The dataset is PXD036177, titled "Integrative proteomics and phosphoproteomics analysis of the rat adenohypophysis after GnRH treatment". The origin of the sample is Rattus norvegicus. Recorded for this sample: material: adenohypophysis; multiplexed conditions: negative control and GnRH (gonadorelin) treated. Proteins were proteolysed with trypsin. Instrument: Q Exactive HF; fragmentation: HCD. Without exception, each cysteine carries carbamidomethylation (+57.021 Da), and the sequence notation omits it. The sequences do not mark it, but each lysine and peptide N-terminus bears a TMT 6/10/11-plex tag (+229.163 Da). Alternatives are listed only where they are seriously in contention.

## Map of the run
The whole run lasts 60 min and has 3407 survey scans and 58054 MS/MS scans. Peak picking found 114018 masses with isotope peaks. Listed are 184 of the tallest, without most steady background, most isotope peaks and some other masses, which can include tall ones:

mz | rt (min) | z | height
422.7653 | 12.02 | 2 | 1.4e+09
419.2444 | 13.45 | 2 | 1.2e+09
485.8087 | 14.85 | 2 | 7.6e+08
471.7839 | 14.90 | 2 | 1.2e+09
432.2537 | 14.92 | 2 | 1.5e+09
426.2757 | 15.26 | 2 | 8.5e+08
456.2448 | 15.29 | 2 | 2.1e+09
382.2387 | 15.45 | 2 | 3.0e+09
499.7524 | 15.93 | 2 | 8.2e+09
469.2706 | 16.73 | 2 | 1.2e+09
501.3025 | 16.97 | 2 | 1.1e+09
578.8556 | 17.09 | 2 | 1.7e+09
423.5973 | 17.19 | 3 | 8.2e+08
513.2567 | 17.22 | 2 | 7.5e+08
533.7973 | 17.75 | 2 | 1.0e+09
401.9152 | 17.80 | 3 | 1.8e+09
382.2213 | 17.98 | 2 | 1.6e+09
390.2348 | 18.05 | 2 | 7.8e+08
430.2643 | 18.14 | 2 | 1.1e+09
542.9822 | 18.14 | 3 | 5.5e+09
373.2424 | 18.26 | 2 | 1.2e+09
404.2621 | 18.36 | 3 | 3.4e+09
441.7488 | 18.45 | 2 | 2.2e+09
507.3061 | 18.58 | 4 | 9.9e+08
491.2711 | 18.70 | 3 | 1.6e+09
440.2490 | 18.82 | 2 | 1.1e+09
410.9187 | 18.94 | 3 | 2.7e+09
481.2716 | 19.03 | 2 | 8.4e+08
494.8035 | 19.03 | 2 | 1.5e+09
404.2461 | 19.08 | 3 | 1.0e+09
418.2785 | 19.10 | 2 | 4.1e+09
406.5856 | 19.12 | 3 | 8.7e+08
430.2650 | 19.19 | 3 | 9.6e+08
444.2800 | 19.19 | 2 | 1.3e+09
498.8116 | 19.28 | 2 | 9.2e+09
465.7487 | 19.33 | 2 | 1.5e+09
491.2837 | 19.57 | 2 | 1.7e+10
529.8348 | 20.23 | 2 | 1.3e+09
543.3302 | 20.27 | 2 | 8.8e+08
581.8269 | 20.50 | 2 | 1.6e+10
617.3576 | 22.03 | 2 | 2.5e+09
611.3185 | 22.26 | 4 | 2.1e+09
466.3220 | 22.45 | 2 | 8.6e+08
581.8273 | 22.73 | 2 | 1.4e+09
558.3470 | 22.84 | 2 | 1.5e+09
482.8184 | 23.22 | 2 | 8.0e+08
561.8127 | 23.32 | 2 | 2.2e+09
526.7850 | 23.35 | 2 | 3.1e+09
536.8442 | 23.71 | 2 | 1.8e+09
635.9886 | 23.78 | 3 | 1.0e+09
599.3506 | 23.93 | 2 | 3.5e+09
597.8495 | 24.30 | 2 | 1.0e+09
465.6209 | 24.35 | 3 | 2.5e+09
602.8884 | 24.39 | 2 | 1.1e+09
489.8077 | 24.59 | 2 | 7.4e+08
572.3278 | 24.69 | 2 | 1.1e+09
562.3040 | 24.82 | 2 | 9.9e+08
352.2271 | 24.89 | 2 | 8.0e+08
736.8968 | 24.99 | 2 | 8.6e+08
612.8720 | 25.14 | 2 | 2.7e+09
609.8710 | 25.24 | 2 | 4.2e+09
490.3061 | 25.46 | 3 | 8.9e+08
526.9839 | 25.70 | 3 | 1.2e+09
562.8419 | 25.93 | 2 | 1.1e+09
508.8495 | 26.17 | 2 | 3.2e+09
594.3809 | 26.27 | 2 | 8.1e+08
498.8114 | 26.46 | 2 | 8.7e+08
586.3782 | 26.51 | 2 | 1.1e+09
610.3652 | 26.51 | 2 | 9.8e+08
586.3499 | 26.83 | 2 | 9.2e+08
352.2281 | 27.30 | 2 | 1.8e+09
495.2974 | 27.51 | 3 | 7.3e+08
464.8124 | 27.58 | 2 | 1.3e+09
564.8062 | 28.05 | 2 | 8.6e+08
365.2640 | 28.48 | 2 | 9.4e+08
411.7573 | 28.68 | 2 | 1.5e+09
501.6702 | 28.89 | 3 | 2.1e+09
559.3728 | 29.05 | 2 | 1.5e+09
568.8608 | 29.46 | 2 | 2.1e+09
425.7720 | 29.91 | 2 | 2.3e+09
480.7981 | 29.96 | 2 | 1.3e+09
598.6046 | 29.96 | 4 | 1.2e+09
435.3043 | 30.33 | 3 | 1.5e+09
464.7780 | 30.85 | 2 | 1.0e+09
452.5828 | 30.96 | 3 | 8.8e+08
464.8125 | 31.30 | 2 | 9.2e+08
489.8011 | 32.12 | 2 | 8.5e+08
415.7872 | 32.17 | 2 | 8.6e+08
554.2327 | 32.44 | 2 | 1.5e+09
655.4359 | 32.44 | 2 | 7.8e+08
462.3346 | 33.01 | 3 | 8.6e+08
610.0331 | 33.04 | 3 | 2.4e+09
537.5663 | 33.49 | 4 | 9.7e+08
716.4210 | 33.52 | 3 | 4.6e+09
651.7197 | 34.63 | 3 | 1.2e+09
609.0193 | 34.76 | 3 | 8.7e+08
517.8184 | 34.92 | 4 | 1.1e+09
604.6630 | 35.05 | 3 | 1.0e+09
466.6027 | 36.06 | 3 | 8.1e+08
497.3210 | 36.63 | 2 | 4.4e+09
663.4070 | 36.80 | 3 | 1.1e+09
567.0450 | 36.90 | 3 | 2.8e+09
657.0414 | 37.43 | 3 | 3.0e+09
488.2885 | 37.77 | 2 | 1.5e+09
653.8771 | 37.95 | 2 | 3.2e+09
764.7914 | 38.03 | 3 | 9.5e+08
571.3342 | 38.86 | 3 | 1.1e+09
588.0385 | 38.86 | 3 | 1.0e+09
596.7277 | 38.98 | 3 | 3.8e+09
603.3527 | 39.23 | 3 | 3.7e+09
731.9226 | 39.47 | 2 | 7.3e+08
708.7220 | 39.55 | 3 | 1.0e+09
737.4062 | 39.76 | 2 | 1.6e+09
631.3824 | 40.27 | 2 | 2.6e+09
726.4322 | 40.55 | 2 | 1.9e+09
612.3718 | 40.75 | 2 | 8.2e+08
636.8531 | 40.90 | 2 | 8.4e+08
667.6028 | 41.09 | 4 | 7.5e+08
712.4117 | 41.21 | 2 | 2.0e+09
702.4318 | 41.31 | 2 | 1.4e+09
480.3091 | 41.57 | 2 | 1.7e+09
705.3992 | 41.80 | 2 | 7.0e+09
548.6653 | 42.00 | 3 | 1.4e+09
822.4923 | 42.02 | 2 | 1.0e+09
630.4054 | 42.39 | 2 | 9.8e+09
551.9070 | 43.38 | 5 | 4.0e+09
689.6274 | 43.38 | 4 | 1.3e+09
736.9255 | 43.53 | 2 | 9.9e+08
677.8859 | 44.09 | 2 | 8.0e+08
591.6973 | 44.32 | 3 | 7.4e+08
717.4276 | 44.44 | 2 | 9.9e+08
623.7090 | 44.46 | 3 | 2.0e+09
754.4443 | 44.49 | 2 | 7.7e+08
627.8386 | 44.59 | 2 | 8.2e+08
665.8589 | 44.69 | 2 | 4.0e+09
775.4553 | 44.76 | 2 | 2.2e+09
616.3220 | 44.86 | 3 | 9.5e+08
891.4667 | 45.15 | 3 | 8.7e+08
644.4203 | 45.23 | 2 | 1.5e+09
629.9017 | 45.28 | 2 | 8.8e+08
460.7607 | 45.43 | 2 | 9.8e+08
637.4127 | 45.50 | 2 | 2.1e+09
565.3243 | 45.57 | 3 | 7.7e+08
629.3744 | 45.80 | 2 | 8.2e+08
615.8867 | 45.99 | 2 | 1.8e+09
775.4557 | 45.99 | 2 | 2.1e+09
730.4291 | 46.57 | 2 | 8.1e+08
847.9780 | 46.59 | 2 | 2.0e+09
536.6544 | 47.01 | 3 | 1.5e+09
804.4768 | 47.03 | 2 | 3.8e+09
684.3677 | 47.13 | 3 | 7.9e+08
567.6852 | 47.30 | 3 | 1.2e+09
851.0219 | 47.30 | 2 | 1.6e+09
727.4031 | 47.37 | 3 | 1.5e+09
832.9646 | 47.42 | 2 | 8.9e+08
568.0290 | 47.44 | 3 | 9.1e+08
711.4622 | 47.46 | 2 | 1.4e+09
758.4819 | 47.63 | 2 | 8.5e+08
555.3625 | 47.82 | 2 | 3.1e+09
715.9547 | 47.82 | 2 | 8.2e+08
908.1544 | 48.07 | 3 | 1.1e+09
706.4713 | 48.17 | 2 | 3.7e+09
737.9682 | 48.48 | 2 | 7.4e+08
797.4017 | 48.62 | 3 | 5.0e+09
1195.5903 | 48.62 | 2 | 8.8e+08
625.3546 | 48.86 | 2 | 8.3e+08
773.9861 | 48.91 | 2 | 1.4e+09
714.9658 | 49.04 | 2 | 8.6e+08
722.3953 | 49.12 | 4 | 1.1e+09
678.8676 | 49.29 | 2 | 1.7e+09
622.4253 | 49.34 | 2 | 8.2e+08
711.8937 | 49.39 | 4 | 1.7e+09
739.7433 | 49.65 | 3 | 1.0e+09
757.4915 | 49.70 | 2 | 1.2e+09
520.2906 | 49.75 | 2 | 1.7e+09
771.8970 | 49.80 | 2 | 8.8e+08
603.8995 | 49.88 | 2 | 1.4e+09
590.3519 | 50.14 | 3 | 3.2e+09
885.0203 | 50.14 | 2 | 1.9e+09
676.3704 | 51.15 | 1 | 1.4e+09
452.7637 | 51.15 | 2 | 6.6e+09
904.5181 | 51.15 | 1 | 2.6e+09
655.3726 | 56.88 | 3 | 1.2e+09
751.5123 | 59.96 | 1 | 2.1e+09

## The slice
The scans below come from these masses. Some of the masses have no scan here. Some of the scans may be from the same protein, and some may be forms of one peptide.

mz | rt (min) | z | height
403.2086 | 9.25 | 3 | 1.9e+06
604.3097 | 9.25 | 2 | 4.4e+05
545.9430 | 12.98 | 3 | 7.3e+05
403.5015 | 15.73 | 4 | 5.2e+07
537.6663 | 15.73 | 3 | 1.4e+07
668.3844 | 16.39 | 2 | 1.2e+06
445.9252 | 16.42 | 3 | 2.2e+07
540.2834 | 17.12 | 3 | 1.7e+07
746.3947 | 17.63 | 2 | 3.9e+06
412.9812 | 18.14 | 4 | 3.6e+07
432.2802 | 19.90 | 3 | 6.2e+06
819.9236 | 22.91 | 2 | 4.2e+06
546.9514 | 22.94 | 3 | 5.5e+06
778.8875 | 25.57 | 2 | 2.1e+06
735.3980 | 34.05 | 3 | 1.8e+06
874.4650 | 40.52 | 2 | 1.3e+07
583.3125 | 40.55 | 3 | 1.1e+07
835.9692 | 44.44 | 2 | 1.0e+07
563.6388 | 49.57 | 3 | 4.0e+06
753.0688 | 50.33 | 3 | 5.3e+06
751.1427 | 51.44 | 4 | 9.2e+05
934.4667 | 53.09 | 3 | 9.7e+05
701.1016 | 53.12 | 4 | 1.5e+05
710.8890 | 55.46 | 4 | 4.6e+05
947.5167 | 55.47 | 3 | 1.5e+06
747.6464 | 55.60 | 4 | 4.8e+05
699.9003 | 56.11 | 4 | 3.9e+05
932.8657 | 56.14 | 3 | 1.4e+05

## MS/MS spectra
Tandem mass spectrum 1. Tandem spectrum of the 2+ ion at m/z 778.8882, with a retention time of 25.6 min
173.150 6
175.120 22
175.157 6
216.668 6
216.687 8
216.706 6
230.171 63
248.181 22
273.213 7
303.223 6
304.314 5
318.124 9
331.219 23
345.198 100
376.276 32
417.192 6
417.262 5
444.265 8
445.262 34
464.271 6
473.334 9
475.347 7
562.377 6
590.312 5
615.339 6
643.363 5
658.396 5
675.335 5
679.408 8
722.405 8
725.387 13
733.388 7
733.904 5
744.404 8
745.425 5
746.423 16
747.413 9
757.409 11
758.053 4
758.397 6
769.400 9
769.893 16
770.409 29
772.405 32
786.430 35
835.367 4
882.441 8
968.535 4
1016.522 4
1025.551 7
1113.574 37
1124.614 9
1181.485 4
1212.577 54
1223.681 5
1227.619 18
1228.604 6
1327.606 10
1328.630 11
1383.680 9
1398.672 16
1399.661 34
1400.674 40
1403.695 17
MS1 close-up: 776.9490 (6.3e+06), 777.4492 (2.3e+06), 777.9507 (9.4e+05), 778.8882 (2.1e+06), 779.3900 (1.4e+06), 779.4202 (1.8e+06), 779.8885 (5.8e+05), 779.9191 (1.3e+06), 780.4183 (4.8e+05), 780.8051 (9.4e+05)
Fragment matches:
376.276 y1 +K
475.347 y2 +V
562.377 y3 +S
722.405 y4 +C
882.441 y5 +C
1212.577 y8 +GCL
345.198 b1 +N[+0.9840]
675.335 b4 +GCL
835.367 b5 +C
230.171 whole tag
Hits:
1. N[+0.9840]GCLCCSVK	confident, 99%
From: Zinc-regulated GTPase metalloprotein activator 1 (Zng1, Q99MB4)

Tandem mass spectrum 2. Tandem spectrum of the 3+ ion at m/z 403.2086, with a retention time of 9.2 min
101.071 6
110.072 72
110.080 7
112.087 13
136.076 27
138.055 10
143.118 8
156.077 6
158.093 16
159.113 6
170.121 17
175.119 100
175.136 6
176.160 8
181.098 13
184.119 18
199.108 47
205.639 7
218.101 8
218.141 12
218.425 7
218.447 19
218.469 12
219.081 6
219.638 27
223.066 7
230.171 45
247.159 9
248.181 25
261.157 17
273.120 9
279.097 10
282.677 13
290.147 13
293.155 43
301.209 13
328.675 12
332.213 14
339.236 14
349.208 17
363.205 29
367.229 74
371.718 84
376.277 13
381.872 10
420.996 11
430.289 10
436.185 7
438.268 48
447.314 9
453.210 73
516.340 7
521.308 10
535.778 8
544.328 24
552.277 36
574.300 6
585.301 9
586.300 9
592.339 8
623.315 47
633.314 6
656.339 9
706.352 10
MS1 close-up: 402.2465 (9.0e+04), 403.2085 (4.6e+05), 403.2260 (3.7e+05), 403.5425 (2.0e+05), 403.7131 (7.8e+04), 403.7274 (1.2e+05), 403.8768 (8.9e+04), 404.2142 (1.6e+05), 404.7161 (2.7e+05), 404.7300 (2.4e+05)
Fragment matches:
175.119 y1 +R
290.147 y2 +D
453.210 y3 +Y
552.277 y4 +V
623.315 y5 +A
367.229 b1 +H
184.119 b1^2
438.268 b2 +A
219.638 b2^2
585.301 b3 +M[+15.9949]
293.155 b3^2
656.339 b4 +A
328.675 b4^2
158.093 y1-NH3
273.120 y2-NH3
436.185 y3-NH3
218.101 y3-H2O^2
706.352 y6-CH4SO
521.308 b3-CH4SO
592.339 b4-CH4SO
339.236 a1
381.872 precursor-CH4SO^3
219.081 int AM[+15.9949]
279.097 int YD
110.072 immonium H
112.087 immonium R-NH3
136.076 immonium Y
230.171 whole tag
Hits:
1. HAM[+15.9949]AVYDR	confident, 99%
From: Pre-mRNA-splicing factor SYF1 (Xab2, Q99PK0)

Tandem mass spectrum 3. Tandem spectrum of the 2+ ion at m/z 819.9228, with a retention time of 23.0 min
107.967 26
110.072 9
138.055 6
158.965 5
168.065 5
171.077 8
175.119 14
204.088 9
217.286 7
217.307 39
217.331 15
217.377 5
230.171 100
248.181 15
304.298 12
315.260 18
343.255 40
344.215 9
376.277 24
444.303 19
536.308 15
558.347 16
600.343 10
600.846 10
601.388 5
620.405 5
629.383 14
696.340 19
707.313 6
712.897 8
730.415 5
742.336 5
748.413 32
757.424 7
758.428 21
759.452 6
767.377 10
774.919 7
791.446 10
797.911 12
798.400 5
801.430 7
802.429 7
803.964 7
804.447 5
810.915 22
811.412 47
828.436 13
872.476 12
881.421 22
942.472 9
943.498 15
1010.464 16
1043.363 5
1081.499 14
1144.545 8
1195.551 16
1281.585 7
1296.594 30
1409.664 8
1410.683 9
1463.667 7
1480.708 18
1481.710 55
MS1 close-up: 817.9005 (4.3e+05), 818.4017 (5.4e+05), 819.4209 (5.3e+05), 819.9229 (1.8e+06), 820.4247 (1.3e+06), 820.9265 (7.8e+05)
Fragment matches:
376.277 y1 +K
536.308 y2 +C
696.340 y3 +C
767.377 y4 +A
881.421 y5 +N
1010.464 y6 +E
1081.499 y7 +A
1195.551 y8 +N
1296.594 y9 +T
343.255 b1 +L
444.303 b2 +T
558.347 b3 +N
629.383 b4 +A
758.428 b5 +E
872.476 b6 +N
315.260 a1
601.388 a4
810.915 precursor-H2O^2
811.412 precursor-NH3^2
230.171 whole tag
Hits:
1. LTNAENACCK	confident, 99%
From: RAP1 GTPase activating protein 2 (Rap1gap2, A0A8I6AMZ1)

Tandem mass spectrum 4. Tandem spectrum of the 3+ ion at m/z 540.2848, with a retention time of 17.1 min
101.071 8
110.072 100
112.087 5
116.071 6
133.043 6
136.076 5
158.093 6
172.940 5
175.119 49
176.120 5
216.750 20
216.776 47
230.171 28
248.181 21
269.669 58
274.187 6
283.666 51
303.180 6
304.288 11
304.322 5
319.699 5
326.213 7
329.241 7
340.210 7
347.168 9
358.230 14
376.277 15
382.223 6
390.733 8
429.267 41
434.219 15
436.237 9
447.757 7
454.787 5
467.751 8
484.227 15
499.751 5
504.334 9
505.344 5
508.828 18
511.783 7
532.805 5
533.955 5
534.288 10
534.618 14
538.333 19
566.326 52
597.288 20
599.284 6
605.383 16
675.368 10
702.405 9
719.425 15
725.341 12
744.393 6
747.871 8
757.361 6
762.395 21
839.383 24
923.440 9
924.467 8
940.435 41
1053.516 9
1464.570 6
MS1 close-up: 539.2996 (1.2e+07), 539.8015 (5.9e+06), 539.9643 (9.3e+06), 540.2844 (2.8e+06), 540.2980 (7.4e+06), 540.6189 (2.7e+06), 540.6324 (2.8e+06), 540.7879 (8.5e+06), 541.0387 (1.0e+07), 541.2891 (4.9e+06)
Fragment matches:
175.119 y1 +R
303.180 y2 +Q
434.219 y3 +M
597.288 y4 +Y
725.341 y5 +Q
839.383 y6 +N
940.435 y7 +T
1053.516 y8 +L
358.230 b1 +Q
429.267 b2 +A
566.326 b3 +H
283.666 b3^2
340.210 b4^2 +L
390.733 b5^2 +T
447.757 b6^2 +N
511.783 b7^2 +Q
158.093 y1-NH3
382.223 b5-NH3^2
538.333 a3
101.071 immonium Q
110.072 immonium H
112.087 immonium R-NH3
136.076 immonium Y
230.171 whole tag
176.120 y1 13C
Hits:
1. QAHLTNQYMQR	confident, 99%
From: Polyadenylate-binding protein 1 (Pabpc1, Q9EPH8)

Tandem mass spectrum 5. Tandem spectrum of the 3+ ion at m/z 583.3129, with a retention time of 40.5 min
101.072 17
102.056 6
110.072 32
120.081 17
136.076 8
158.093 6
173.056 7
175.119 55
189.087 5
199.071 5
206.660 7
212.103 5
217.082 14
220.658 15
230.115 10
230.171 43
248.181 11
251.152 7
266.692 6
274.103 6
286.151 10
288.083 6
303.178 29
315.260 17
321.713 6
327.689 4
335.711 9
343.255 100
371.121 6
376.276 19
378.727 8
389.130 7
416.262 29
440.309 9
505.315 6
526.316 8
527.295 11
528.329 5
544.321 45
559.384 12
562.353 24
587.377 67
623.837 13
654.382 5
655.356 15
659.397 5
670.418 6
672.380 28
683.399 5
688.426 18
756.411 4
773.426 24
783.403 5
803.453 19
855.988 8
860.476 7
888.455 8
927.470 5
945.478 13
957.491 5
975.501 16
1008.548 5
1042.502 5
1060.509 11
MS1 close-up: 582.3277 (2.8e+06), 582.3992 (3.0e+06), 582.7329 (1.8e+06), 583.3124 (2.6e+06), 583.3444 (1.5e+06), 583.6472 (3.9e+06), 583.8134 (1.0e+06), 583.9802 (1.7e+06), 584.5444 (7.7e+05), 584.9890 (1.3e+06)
Fragment matches:
175.119 y1 +R
303.178 y2 +Q
416.262 y3 +L
544.321 y4 +Q
672.380 y5 +Q
773.426 y6 +T
888.455 y7 +D
945.478 y8 +G
1060.509 y9 +D
343.255 b1 +L
440.309 b2 +P
587.377 b3 +F
688.426 b4 +T
803.453 b5 +D
860.476 b6 +G
975.501 b7 +D
158.093 y1-NH3
286.151 y2-NH3
527.295 y4-NH3
655.356 y5-NH3
927.470 y8-H2O
1042.502 y9-H2O
670.418 b4-H2O
957.491 b7-H2O
315.260 a1
559.384 a3
173.056 int DG
189.087 int TD-CO
199.071 int TD-H2O
212.103 int TQ-H2O
217.082 int TD
230.115 int TQ
274.103 int TDG
288.083 int DGD
389.130 int TDGD
101.072 immonium Q
120.081 immonium F
230.171 whole tag
Hits:
1. LPFTDGDTQQLQR	confident, 99%
From: RAP1 GTPase activating protein 2 (Rap1gap2, A0A8I6AMZ1)

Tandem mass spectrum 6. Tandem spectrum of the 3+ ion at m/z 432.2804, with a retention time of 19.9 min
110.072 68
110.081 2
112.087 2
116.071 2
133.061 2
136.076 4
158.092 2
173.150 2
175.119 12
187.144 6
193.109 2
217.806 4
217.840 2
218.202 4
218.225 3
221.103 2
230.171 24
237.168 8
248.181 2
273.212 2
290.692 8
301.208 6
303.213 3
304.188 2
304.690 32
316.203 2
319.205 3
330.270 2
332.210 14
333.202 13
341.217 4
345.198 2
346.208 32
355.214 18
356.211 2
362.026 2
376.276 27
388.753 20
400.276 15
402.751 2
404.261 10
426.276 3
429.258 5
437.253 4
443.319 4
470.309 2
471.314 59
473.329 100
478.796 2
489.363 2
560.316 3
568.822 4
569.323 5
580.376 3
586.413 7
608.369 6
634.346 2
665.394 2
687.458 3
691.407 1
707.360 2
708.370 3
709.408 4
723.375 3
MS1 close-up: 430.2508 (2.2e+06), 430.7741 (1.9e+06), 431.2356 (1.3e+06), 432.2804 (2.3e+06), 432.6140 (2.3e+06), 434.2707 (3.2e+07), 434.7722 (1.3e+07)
Fragment matches:
376.276 y1 +K
473.329 y2 +P
237.168 y2^2
586.413 y3 +L
687.458 y4 +T
301.208 b1 +A
400.276 b2 +V
471.314 b3 +A
608.369 b4 +H
304.690 b4^2
355.214 b5^2 +T
691.407 b5-H2O
346.208 b5-H2O^2
402.751 b6-H2O^2
273.212 a1
443.319 a3
580.376 a4
426.276 precursor-H2O^3
110.072 immonium H
230.171 whole tag
Hits:
1. AVAHTLPK	confident, 99%
From: Pogo transposable element derived with ZNF domain (Pogz, A0ABK0LDR4)

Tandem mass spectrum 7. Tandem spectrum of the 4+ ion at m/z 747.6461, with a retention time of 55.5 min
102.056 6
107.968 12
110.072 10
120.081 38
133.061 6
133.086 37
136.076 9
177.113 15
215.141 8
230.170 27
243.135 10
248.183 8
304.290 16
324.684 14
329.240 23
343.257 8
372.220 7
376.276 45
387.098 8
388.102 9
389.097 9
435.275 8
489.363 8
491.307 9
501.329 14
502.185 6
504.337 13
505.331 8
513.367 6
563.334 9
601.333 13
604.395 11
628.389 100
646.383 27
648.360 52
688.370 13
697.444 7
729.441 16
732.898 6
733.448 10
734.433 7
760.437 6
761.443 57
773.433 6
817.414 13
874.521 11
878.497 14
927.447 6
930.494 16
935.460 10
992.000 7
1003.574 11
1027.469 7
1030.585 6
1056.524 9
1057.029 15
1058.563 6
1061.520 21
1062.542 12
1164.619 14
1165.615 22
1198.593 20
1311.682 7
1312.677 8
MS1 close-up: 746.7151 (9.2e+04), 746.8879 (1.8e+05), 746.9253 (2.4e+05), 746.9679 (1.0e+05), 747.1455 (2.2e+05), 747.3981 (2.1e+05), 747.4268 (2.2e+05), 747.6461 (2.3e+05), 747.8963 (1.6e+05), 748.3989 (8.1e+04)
Fragment matches:
601.333 y5
688.370 y6 +S
817.414 y7 +E
930.494 y8 +L
1198.593 y10 +HM
1311.682 y11 +L
935.460 y16^2
992.000 y17^2 +I
1056.524 y18^2 +E
343.257 b1 +I
501.329 b3 +TG
648.360 b4 +M[+15.9949]
761.443 b5 +L
874.521 b6 +L
1003.574 b7 +E
697.444 b5-CH4SO
733.448 a5
102.056 immonium E
110.072 immonium H
230.170 whole tag
1057.029 y18^2 13C
1312.677 y11 13C
Hits:
1. ITGM[+15.9949]LLEIDNSELLHMLESPESLR via the M+2 peak	confident, 99%
From: Polyadenylate-binding protein 1 (Pabpc1, Q9EPH8)

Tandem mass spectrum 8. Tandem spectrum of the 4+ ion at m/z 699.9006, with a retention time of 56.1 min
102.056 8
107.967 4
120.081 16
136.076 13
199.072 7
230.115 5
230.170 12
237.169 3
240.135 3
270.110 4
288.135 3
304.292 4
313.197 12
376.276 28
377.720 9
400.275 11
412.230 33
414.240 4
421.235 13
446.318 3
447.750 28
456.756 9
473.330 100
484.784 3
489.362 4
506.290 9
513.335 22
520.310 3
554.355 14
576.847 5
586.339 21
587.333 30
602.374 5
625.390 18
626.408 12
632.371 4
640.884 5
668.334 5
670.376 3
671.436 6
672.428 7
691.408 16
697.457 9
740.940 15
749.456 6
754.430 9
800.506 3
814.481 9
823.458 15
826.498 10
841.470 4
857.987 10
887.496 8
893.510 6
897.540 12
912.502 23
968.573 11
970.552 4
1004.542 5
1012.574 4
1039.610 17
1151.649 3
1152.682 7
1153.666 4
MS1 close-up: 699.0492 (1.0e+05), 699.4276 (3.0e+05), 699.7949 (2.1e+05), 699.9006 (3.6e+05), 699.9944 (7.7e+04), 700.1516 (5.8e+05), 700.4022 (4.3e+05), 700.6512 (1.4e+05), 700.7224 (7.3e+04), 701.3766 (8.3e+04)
Fragment matches:
376.276 y1 +K
513.335 y2 +H
626.408 y3 +L
697.457 y4 +A
826.498 y5 +E
897.540 y6 +A
968.573 y7 +A
484.784 y7^2
1039.610 y8 +A
520.310 y8^2
1152.682 y9 +L
576.847 y9^2
640.884 y10^2 +Q
691.408 y11^2 +T
740.940 y12^2 +V
814.481 y13^2 +F
857.987 y14^2 +S
893.510 y15^2 +A
823.458 y23^3
400.275 b2 +VA
554.355 b4 +PG
625.390 b5 +A
754.430 b6 +E
841.470 b7 +S
912.502 b8 +A
632.371 y10-NH3^2
230.115 int TQ
102.056 immonium E
120.081 immonium F
230.170 whole tag
Hits:
1. VAPGAESAVASFVTQLAAAEALHK	confident, 99%
From: Nicastrin (Ncstn, Q8CGU6)

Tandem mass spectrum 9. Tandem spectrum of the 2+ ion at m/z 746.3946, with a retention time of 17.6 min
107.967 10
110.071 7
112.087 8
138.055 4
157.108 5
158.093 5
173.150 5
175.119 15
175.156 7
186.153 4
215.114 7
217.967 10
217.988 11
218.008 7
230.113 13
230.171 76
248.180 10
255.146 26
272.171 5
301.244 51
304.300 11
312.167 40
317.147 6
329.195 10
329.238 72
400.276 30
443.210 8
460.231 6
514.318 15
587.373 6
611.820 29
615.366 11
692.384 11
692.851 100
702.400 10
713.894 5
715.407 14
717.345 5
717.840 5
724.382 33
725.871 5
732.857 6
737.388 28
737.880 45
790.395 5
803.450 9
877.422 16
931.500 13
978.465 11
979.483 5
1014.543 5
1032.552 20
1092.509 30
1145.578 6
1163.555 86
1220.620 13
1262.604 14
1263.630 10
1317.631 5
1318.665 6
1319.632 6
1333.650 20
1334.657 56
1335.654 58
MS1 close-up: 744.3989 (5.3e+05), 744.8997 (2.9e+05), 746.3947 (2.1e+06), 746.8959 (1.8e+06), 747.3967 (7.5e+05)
Fragment matches:
175.119 y1 +R
272.171 y2 +P
329.195 y3 +G
460.231 y4 +M
790.395 y7 +TQT
877.422 y8 +S
978.465 y9 +T
1092.509 y10 +N
1163.555 y11 +A
329.238 b1 +V
400.276 b2 +A
514.318 b3 +N
615.366 b4 +T
702.400 b5 +S
803.450 b6 +T
931.500 b7 +Q
1032.552 b8 +T
1220.620 b10 +MG
157.108 y1-H2O
158.093 y1-NH3
255.146 y2-NH3
312.167 y3-NH3
443.210 y4-NH3
1014.543 b8-H2O
1145.578 b9-H2O
301.244 a1
587.373 a4
737.388 precursor-H2O^2
737.880 precursor-NH3^2
230.113 int TQ
317.147 int STQ
112.087 immonium R-NH3
230.171 whole tag
Hits:
1. VANTSTQTMGPR	confident, 99%
From: Polyadenylate-binding protein 1 (Pabpc1, Q9EPH8)

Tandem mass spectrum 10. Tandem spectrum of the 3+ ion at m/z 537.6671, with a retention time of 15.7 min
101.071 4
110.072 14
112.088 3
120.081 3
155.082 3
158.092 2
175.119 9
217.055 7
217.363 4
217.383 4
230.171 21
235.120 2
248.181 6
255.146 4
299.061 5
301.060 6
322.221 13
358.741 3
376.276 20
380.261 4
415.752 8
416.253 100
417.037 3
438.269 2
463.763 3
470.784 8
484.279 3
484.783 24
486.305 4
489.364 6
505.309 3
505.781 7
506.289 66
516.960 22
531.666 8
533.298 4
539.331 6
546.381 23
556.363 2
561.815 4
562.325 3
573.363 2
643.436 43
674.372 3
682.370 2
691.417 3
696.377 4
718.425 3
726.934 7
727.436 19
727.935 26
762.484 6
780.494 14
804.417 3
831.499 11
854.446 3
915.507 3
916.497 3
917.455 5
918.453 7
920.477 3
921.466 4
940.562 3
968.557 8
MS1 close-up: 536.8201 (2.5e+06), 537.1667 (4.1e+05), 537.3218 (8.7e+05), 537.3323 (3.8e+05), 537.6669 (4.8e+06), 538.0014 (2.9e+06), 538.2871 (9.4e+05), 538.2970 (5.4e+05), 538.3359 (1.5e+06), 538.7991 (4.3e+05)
Fragment matches:
376.276 y1 +K
489.364 y2 +I
546.381 y3 +G
643.436 y4 +P
322.221 y4^2
780.494 y5 +H
358.741 b2^2 +KE
831.499 b3 +D
416.253 b3^2
968.557 b4 +H
484.783 b4^2
561.815 b6^2 +PG
940.562 a4
531.666 precursor-H2O^3
155.082 int PG
235.120 int HP
110.072 immonium H
230.171 whole tag
Hits:
1. KEDHPGIK	confident, 99%
From: Glutathione S-transferase omega-1 (Gsto1, Q9Z339)

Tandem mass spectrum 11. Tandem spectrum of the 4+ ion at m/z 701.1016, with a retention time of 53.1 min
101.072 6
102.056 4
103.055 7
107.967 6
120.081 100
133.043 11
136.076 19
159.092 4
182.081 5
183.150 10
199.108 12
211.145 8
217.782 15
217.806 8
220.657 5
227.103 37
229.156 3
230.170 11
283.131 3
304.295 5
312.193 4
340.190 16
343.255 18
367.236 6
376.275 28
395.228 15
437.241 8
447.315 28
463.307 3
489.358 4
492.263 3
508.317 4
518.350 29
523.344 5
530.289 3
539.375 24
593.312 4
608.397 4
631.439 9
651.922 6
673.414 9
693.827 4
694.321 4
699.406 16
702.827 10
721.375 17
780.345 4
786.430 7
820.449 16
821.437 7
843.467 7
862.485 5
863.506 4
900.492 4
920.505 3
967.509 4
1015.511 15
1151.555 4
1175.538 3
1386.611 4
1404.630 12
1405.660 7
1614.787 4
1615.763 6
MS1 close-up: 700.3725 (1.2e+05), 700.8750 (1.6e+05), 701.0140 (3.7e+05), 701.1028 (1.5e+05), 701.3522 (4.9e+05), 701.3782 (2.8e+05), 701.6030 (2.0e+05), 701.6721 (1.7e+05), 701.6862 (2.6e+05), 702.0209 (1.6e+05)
Fragment matches:
376.275 y1 +K
447.315 y2 +A
518.350 y3 +A
631.439 y4 +I
492.263 b2 +DF
593.312 b3 +T
721.375 b4 +Q
820.449 b5 +V
967.509 b6 +F
1614.787 y12-H2O
1615.763 y12-NH3
1151.555 b8-H2O
101.072 immonium Q
102.056 immonium E
120.081 immonium F
136.076 immonium Y
230.170 whole tag
Hits:
1. DFTQVFDSYAQFEESM[+15.9949]IAAK	fairly confident, 90%
From: Pre-mRNA-splicing factor SYF1 (Xab2, Q99PK0)

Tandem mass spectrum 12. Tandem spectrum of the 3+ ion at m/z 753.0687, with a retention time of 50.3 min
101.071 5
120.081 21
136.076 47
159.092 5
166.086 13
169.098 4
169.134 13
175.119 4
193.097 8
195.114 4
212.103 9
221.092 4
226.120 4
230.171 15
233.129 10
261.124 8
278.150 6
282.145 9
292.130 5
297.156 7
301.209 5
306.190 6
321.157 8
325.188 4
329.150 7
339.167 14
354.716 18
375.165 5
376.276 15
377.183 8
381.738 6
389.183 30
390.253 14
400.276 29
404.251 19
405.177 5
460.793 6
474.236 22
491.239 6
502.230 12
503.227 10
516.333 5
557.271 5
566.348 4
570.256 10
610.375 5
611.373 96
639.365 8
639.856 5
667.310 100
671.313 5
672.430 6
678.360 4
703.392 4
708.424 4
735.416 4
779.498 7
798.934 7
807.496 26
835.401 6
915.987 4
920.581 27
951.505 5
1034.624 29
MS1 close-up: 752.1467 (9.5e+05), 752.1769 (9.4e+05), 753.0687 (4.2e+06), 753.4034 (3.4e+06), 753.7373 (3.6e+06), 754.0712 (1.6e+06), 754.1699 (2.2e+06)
Fragment matches:
166.086 y1 +F
329.150 y2 +Y
570.256 y5 +PSG
667.310 y6 +P
835.401 y8 +PA
301.209 b1 +A
400.276 b2 +V
611.373 b4 +PN
708.424 b5 +P
807.496 b6 +V
920.581 b7 +I
1034.624 b8 +N
779.498 a6
169.098 int PA
193.097 int GY-CO
195.114 int PP
212.103 int PN
221.092 int GY
226.120 int QP
233.129 int PY-CO
261.124 int PY
282.145 int PPS
292.130 int YQ
297.156 int QPA
325.188 int INP
339.167 int PPSG
375.165 int NPY
389.183 int PYQ
405.177 int PSGY
502.230 int PPSGY
503.227 int NPYQ
557.271 int PYQPA
101.071 immonium Q
120.081 immonium F
136.076 immonium Y
230.171 whole tag
Hits:
1. AVPNPVINPYQPAPPSGYF	confident, 99%
From: Polyadenylate-binding protein 1 (Pabpc1, Q9EPH8)

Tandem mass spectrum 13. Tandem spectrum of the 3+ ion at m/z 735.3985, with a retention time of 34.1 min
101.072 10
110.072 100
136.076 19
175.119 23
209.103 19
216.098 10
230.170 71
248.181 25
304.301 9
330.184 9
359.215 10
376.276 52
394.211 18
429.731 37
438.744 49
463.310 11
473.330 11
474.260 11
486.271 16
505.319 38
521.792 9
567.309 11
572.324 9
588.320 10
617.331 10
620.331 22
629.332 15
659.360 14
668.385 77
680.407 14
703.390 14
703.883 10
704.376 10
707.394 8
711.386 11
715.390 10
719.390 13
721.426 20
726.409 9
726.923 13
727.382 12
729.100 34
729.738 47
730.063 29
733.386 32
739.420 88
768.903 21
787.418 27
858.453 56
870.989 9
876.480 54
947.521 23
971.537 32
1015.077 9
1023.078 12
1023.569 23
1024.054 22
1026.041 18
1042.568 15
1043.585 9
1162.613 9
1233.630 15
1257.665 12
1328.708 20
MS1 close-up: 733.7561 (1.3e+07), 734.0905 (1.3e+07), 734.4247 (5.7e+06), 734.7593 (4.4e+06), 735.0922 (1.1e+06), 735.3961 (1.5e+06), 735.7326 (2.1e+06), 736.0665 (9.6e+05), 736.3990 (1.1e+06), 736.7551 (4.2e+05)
Fragment matches:
376.276 y1 +K
505.319 y2 +E
668.385 y3 +Y
739.420 y4 +A
876.480 y5 +H
438.744 y5^2
947.521 y6 +A
474.260 y6^2
1162.613 y8 +NT
617.331 y9^2 +A
359.215 b1 +E
588.320 b3 +QT
659.360 b4 +A
787.418 b5 +Q
858.453 b6 +A
971.537 b7 +I
1042.568 b8 +A
1257.665 b10 +NT
1328.708 b11 +A
733.386 b12^2 +H
768.903 b13^2 +A
209.103 int AH
216.098 int NT
101.072 immonium Q
110.072 immonium H
136.076 immonium Y
230.170 whole tag
Hits:
1. EQTAQAIANTAHAYEK	confident, 99%
From: Ubiquitin carboxyl-terminal hydrolase 28 (Usp28, D3ZJ96)

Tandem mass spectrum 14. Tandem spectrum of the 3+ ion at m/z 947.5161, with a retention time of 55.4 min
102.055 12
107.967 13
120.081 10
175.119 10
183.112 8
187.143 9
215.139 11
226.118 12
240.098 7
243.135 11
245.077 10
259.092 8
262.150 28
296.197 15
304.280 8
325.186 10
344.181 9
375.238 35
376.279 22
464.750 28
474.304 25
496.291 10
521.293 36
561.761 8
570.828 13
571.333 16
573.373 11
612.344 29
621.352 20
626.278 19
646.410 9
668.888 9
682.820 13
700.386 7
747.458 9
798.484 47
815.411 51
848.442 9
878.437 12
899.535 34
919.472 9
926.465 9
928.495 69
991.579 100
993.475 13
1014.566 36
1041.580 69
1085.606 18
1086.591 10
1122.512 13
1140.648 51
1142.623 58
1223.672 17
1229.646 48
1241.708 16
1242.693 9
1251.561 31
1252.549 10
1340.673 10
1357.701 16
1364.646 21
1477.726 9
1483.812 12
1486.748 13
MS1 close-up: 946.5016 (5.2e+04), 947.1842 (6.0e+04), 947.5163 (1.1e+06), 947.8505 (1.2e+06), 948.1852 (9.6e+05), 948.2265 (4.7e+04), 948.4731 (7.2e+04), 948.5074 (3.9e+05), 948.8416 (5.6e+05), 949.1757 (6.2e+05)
Fragment matches:
175.119 y1 +R
262.150 y2 +S
375.238 y3 +L
474.304 y4 +V
573.373 y5 +V
798.484 y7 +PQ
899.535 y8 +T
1014.566 y9 +D
1085.606 y10 +A
1142.623 y11 +G
1229.646 y12 +S
1357.701 y13 +Q
1486.748 y14 +E
571.333 b3 +NQV
700.386 b4 +E
815.411 b5 +D
928.495 b6 +L
1041.580 b7 +L
1140.648 b8 +V
1241.708 b9 +T
1483.812 b11 +LE
1340.673 y13-NH3
1223.672 b9-H2O
187.143 int TL-CO
215.139 int TL
226.118 int PQ
243.135 int LE
245.077 int ED
325.186 int PQV
344.181 int TLE
102.055 immonium E
Hits:
1. NQVEDLLVTLEQSGADTPQVVLSR	confident, 99%
From: Nicastrin (Ncstn, Q8CGU6)

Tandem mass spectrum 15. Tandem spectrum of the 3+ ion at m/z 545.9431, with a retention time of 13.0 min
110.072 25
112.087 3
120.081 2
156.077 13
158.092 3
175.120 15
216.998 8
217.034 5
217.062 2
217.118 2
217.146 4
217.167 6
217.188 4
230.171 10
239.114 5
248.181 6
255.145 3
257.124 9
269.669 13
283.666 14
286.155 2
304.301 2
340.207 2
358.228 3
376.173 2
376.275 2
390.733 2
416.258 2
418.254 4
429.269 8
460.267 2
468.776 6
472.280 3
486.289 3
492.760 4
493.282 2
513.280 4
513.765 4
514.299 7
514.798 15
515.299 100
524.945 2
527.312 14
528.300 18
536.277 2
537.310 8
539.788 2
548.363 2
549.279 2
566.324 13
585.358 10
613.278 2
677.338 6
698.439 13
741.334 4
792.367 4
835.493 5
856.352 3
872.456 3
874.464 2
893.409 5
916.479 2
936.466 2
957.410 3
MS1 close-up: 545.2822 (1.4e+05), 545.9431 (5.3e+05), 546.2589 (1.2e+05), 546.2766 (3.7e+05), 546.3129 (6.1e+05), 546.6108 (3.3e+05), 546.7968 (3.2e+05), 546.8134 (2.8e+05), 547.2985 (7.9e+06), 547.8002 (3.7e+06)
Compared with scan 4, the neutral mass is about 16.97 Da heavier. Recurring here: scan 4's b1, b2, b3, b3^2, b4^2, b5^2 and y1. Moved by the same mass: that scan's y6 to 856.352, y7 to 957.410.
Fragment matches:
175.120 y1 +R
613.278 y4 +YM[+15.9949]Q
741.334 y5 +Q
856.352 y6 +N[+0.9840]
957.410 y7 +T
358.228 b1 +Q
429.269 b2 +A
566.324 b3 +H
283.666 b3^2
340.207 b4^2 +L
390.733 b5^2 +T
158.092 y1-NH3
549.279 y4-CH4SO
677.338 y5-CH4SO
792.367 y6-CH4SO
893.409 y7-CH4SO
110.072 immonium H
112.087 immonium R-NH3
230.171 whole tag
Hits:
1. QAHLTN[+0.9840]QYM[+15.9949]QR	fairly confident, 95%
From: Polyadenylate-binding protein 1 (Pabpc1, Q9EPH8)

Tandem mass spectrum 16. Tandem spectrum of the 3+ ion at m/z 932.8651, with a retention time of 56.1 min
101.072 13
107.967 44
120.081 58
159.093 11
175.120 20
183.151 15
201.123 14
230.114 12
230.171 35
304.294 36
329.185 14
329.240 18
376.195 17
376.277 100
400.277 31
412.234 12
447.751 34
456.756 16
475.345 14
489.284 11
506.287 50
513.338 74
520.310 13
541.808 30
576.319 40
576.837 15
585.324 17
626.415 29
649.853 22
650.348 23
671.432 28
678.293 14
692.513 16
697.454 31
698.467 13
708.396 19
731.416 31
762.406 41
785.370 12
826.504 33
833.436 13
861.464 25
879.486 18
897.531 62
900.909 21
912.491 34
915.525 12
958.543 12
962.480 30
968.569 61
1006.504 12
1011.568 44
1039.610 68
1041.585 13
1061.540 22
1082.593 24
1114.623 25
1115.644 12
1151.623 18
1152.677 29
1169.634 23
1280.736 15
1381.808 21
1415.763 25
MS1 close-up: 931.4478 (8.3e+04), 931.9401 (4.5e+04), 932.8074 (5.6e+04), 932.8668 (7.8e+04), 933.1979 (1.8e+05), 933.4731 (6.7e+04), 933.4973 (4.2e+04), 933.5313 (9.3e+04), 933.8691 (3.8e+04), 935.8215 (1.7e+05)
Same neutral mass as scan 8, at another charge and at about the same time. Recurring here: that scan's y3, y4, y5, y6, y7, y8, y8^2 and y9.
Fragment matches:
376.277 y1 +K
513.338 y2 +H
626.415 y3 +L
697.454 y4 +A
826.504 y5 +E
897.531 y6 +A
968.569 y7 +A
1039.610 y8 +A
520.310 y8^2
1152.677 y9 +L
1280.736 y10 +Q
1381.808 y11 +T
329.240 b1 +V
400.277 b2 +A
912.491 b8
1011.568 b9 +V
1082.593 b10 +A
1169.634 b11 +S
1415.763 b13 +FV
1151.623 b11-H2O
201.123 int VT
230.114 int TQ
101.072 immonium Q
120.081 immonium F
230.171 whole tag
Hits:
1. VAPGAESAVASFVTQLAAAEALHK	confident, 99%
From: Nicastrin (Ncstn, Q8CGU6)

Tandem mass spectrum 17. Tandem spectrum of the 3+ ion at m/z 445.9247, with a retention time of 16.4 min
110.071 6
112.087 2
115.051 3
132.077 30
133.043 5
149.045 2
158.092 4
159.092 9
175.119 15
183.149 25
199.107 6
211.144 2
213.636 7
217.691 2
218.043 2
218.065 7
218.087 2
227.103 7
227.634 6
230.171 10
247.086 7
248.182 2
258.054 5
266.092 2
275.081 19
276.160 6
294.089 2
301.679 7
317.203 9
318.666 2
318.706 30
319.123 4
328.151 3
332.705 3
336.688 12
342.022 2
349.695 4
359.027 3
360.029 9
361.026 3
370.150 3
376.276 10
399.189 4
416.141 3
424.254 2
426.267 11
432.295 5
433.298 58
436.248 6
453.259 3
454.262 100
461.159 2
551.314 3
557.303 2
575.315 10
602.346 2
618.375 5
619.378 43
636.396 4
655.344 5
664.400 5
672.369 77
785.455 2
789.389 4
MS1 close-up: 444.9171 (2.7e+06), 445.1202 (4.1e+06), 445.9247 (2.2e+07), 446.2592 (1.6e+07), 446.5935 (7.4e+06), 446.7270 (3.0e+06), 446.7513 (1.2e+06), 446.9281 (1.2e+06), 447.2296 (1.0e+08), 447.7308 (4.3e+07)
Fragment matches:
175.119 y1 +R
575.315 y5
672.369 y6 +P
336.688 y6^2
785.455 y7 +L
317.203 b1 +S
454.262 b2 +H
227.634 b2^2
551.314 b3 +P
276.160 b3^2
664.400 b4 +L
332.705 b4^2
158.092 y1-NH3
557.303 y5-H2O
655.344 y6-NH3
436.248 b2-H2O
426.267 a2
183.149 int PL-CO
199.107 int PE-CO
211.144 int PL
227.103 int PE
328.151 int PET
399.189 int PETA
110.071 immonium H
112.087 immonium R-NH3
230.171 whole tag
Hits:
1. SHPLPETAVR	confident, 99%
From: Pre-mRNA-splicing factor SYF1 (Xab2, Q99PK0)

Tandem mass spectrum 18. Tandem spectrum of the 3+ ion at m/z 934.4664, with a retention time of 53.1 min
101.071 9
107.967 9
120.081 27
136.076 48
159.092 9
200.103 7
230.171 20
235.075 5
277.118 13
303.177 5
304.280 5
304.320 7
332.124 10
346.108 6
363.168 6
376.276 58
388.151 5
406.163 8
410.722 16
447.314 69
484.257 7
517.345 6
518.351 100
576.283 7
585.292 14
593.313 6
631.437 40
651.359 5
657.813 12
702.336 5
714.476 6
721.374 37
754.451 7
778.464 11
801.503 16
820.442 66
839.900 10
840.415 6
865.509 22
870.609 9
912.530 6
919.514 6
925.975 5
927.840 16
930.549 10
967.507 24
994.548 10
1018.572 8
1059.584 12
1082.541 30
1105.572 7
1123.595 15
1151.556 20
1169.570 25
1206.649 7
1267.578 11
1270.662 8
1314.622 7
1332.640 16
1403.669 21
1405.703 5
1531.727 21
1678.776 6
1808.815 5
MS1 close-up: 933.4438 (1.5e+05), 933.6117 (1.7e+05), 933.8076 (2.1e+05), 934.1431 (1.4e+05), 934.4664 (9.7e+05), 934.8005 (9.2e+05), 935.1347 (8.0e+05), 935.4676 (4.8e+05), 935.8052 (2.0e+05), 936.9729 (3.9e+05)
The same neutral mass as scan 11, at another charge and at about the same time. The peaks in common include scan 11's b3, b4, b5, b6, y1, y2, y3 and y4.
Fragment matches:
376.276 y1 +K
447.314 y2 +A
518.351 y3 +A
631.437 y4 +I
778.464 y5 +M[+15.9949]
865.509 y6 +S
994.548 y7 +E
1123.595 y8 +E
1270.662 y9 +F
593.313 b3 +DFT
721.374 b4 +Q
820.442 b5 +V
967.507 b6 +F
1082.541 b7 +D
1169.570 b8 +S
1332.640 b9 +Y
1403.669 b10 +A
1531.727 b11 +Q
1678.776 b12 +F
714.476 y5-CH4SO
801.503 y6-CH4SO
930.549 y7-CH4SO
1059.584 y8-CH4SO
1105.572 y8-H2O
1151.556 b8-H2O
1314.622 b9-H2O
200.103 int AQ
235.075 int SM[+15.9949]
277.118 int FE
363.168 int YAQ
388.151 int FEE-H2O
406.163 int FEE
101.071 immonium Q
120.081 immonium F
136.076 immonium Y
230.171 whole tag
Hits:
1. DFTQVFDSYAQFEESM[+15.9949]IAAK	confident, 99%
From: Pre-mRNA-splicing factor SYF1 (Xab2, Q99PK0)

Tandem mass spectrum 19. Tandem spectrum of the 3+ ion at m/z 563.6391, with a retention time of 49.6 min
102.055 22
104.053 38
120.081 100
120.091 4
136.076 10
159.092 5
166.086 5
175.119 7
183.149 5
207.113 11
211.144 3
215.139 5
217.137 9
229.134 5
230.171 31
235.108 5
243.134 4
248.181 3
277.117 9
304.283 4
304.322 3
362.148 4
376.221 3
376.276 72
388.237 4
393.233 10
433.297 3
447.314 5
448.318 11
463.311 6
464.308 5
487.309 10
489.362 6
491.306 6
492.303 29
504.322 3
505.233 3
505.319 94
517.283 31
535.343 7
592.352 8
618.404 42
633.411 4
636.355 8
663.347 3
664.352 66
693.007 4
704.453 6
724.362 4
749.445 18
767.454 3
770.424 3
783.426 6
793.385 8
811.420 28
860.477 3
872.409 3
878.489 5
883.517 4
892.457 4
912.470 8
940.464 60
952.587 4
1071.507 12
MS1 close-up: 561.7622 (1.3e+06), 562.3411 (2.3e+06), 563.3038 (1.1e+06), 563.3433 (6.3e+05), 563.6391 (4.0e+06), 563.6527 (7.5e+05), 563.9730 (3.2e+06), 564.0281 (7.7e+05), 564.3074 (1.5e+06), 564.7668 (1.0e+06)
Fragment matches:
376.276 y1 +K
505.319 y2 +E
618.404 y3 +L
749.445 y4 +M
878.489 y5 +E
388.237 b2 +SA
517.283 b3 +E
664.352 b4 +F
811.420 b5 +F
940.464 b6 +E
1071.507 b7 +M
487.309 y2-H2O
860.477 y5-H2O
636.355 a4
783.426 a5
912.470 a6
215.139 int LE-CO
243.134 int LE
277.117 int EF
102.055 immonium E
104.053 immonium M
120.081 immonium F
230.171 whole tag
Hits:
1. SAEFFEMLEK	confident, 99%
From: RAP1 GTPase activating protein 2 (Rap1gap2, A0A8I6AMZ1)

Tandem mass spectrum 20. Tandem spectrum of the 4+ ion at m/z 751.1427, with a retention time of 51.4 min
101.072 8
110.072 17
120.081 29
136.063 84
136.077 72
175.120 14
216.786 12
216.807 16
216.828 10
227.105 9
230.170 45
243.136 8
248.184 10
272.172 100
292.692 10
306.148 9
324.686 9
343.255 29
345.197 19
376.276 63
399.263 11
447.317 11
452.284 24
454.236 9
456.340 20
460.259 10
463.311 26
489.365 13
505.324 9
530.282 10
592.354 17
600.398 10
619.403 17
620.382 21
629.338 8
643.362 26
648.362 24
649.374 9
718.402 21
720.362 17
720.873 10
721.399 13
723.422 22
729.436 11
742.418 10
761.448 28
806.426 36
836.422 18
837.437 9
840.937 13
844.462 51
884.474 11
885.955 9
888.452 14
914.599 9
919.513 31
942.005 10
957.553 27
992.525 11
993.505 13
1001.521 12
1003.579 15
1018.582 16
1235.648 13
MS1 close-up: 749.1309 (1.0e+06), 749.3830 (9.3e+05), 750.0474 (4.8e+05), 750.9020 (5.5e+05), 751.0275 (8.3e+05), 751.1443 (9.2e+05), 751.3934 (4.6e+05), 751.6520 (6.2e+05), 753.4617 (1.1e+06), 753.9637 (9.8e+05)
Fragment matches:
175.120 y1 +R
720.873 y12^2
885.955 y15^2 +NSE
343.255 b1 +I
648.362 b4 +TGM[+15.9949]
761.448 b5 +L
1003.579 b7 +LE
110.072 immonium H
230.170 whole tag
Hits:
1. ITGM[+15.9949]LLEIDNSELLHM[+15.9949]LESPESLR	fairly confident, 90%
From: Polyadenylate-binding protein 1 (Pabpc1, Q9EPH8)

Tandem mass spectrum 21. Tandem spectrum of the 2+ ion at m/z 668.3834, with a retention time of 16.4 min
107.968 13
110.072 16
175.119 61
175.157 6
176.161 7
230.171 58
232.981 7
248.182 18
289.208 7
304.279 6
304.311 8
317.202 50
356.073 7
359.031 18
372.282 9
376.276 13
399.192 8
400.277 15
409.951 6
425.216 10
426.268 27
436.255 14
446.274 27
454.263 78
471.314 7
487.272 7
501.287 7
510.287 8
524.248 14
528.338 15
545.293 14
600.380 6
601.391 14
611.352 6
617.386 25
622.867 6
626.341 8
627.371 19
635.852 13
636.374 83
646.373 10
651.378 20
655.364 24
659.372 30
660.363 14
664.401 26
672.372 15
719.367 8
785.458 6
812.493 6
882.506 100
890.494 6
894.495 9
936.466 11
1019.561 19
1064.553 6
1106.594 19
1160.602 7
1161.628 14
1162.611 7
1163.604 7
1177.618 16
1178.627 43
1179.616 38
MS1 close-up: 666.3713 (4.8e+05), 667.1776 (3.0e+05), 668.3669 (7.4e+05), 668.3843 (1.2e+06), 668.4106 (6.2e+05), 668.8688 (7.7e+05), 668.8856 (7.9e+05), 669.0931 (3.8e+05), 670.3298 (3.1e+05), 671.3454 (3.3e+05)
The same neutral mass as scan 17, at another charge and at about the same time. The peaks in common include that scan's b1, b2, b4, y1, y6 and y7.
Fragment matches:
175.119 y1 +R
446.274 y4 +TAV
672.372 y6 +PE
785.458 y7 +L
882.506 y8 +P
1019.561 y9 +H
510.287 y9^2
317.202 b1 +S
454.263 b2 +H
664.401 b4 +PL
890.494 b6 +PE
501.287 y9-H2O^2
436.255 b2-H2O
487.272 b7-H2O^2
289.208 a1
426.268 a2
659.372 precursor-H2O^2
110.072 immonium H
230.171 whole tag
Hits:
1. SHPLPETAVR	confident, 99%
From: Pre-mRNA-splicing factor SYF1 (Xab2, Q99PK0)

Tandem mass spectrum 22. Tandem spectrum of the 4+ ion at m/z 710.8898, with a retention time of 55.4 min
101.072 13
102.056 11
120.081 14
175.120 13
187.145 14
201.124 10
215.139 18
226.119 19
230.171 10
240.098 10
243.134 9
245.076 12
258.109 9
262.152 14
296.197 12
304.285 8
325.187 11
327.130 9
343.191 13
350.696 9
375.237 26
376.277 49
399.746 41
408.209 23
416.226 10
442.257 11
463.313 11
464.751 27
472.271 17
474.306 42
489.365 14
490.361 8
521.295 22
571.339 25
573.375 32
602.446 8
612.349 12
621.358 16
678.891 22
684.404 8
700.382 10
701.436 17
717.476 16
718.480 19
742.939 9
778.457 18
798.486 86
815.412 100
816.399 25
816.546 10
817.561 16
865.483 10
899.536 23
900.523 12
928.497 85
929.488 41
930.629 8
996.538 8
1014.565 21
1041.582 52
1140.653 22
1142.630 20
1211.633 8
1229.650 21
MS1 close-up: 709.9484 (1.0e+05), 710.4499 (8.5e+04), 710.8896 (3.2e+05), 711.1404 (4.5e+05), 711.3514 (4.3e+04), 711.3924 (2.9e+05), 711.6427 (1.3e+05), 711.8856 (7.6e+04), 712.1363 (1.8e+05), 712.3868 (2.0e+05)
The same neutral mass as scan 14, in a different charge state and at about the same time. The peaks in common include that scan's y3, y4, y5, y7, y8, y9, y11 and y12.
Fragment matches:
175.120 y1 +R
262.152 y2 +S
375.237 y3 +L
474.306 y4 +V
573.375 y5 +V
701.436 y6 +Q
798.486 y7 +P
399.746 y7^2
899.536 y8 +T
1014.565 y9 +D
1142.630 y11 +GA
1229.650 y12 +S
472.271 b2 +NQ
571.339 b3 +V
700.382 b4 +E
815.412 b5 +D
928.497 b6 +L
1041.582 b7 +L
1140.653 b8 +V
684.404 y6-NH3
1211.633 y12-H2O
187.145 int TL-CO
201.124 int VT
215.139 int TL
226.119 int PQ
240.098 int EQ-H2O
243.134 int LE
245.076 int ED
258.109 int EQ
325.187 int PQV
101.072 immonium Q
102.056 immonium E
230.171 whole tag
Hits:
1. NQVEDLLVTLEQSGADTPQVVLSR	confident, 99%
From: Nicastrin (Ncstn, Q8CGU6)

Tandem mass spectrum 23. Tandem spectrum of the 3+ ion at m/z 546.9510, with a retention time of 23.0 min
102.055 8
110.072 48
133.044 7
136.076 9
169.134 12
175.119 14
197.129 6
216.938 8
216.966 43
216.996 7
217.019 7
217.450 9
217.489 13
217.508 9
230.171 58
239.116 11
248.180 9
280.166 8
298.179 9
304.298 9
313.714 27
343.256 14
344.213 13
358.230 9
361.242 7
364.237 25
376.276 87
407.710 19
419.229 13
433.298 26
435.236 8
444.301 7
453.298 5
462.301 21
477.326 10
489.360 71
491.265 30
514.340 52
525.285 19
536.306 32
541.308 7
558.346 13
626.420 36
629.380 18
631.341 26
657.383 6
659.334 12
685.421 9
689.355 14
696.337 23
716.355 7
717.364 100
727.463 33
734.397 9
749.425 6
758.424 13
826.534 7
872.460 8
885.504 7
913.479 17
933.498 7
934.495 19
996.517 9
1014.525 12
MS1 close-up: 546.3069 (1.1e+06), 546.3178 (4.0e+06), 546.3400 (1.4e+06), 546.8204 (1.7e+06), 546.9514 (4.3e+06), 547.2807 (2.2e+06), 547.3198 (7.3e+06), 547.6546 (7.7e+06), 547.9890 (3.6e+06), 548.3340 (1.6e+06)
Same neutral mass as scan 3, in a different charge state and at about the same time. The peaks in common include scan 3's b2, b3, b4, b5, b6, y1, y2 and y3.
Fragment matches:
376.276 y1 +K
536.306 y2 +C
696.337 y3 +C
343.256 b1 +L
444.301 b2 +T
558.346 b3 +N
629.380 b4 +A
758.424 b5 +E
872.460 b6 +N
102.055 immonium E
133.044 immonium C(cam)
230.171 whole tag
Hits:
1. LTNAENACCK	confident, 99%
From: RAP1 GTPase activating protein 2 (Rap1gap2, A0A8I6AMZ1)
Probably co-isolated: SSSPEPVTHLK [z=3] - y2 489.360, b3 491.265, y3 626.420, b5 717.364, y4 727.463, y5 826.534, b7 913.479, b8 1014.525

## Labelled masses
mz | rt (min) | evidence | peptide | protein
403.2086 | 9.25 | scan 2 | HAM[+15.9949]AVYDR | Xab2
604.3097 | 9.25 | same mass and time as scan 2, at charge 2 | HAM[+15.9949]AVYDR | Xab2
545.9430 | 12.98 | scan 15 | QAHLTN[+0.9840]QYM[+15.9949]QR | Pabpc1
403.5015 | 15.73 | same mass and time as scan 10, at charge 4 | KEDHPGIK | Gsto1
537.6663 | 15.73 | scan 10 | KEDHPGIK | Gsto1
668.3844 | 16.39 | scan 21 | SHPLPETAVR | Xab2
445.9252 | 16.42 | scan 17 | SHPLPETAVR | Xab2
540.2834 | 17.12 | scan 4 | QAHLTNQYMQR | Pabpc1
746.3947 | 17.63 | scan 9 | VANTSTQTMGPR | Pabpc1
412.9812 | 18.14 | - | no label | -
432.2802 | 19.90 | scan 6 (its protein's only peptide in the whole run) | AVAHTLPK | Pogz (rests on one peptide)
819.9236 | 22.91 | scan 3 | LTNAENACCK | Rap1gap2
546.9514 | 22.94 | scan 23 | LTNAENACCK | Rap1gap2
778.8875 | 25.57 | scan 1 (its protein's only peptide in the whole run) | N[+0.9840]GCLCCSVK | Zng1 (rests on one peptide)
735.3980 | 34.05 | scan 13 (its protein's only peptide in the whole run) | EQTAQAIANTAHAYEK | Usp28 (rests on one peptide)
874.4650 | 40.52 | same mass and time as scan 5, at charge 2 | LPFTDGDTQQLQR | Rap1gap2
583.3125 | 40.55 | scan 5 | LPFTDGDTQQLQR | Rap1gap2
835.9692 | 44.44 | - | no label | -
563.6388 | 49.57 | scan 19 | SAEFFEMLEK | Rap1gap2
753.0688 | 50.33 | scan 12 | AVPNPVINPYQPAPPSGYF | Pabpc1
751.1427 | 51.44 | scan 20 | ITGM[+15.9949]LLEIDNSELLHM[+15.9949]LESPESLR | Pabpc1
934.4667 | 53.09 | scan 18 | DFTQVFDSYAQFEESM[+15.9949]IAAK | Xab2
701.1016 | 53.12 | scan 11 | DFTQVFDSYAQFEESM[+15.9949]IAAK | Xab2
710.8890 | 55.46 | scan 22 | NQVEDLLVTLEQSGADTPQVVLSR | Ncstn
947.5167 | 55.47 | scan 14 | NQVEDLLVTLEQSGADTPQVVLSR | Ncstn
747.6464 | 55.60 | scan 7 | ITGM[+15.9949]LLEIDNSELLHMLESPESLR via the M+2 peak | Pabpc1
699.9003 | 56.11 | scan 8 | VAPGAESAVASFVTQLAAAEALHK | Ncstn
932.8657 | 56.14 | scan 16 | VAPGAESAVASFVTQLAAAEALHK | Ncstn

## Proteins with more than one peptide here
- Scans 2, 11, 17, 18 and 21: 3 peptides of Pre-mRNA-splicing factor SYF1 (Xab2, Q99PK0). These scans cover residues 158-167, 291-310 and 611-618 of its 855 residues.
- Scans 3, 5, 19 and 23: 3 peptides of RAP1 GTPase activating protein 2 (Rap1gap2, A0A8I6AMZ1). These scans cover residues 133-142, 416-428 and 513-522 of its 808 residues.
- Scans 4, 7, 9, 12, 15 and 20: 4 peptides of Polyadenylate-binding protein 1 (Pabpc1, Q9EPH8). These scans cover residues 375-385, 391-409, 482-493 and 581-604 of its 636 residues.
- Scans 8, 14, 16 and 22: 2 peptides of Nicastrin (Ncstn, Q8CGU6). These scans cover residues 290-313 and 391-414 of its 708 residues.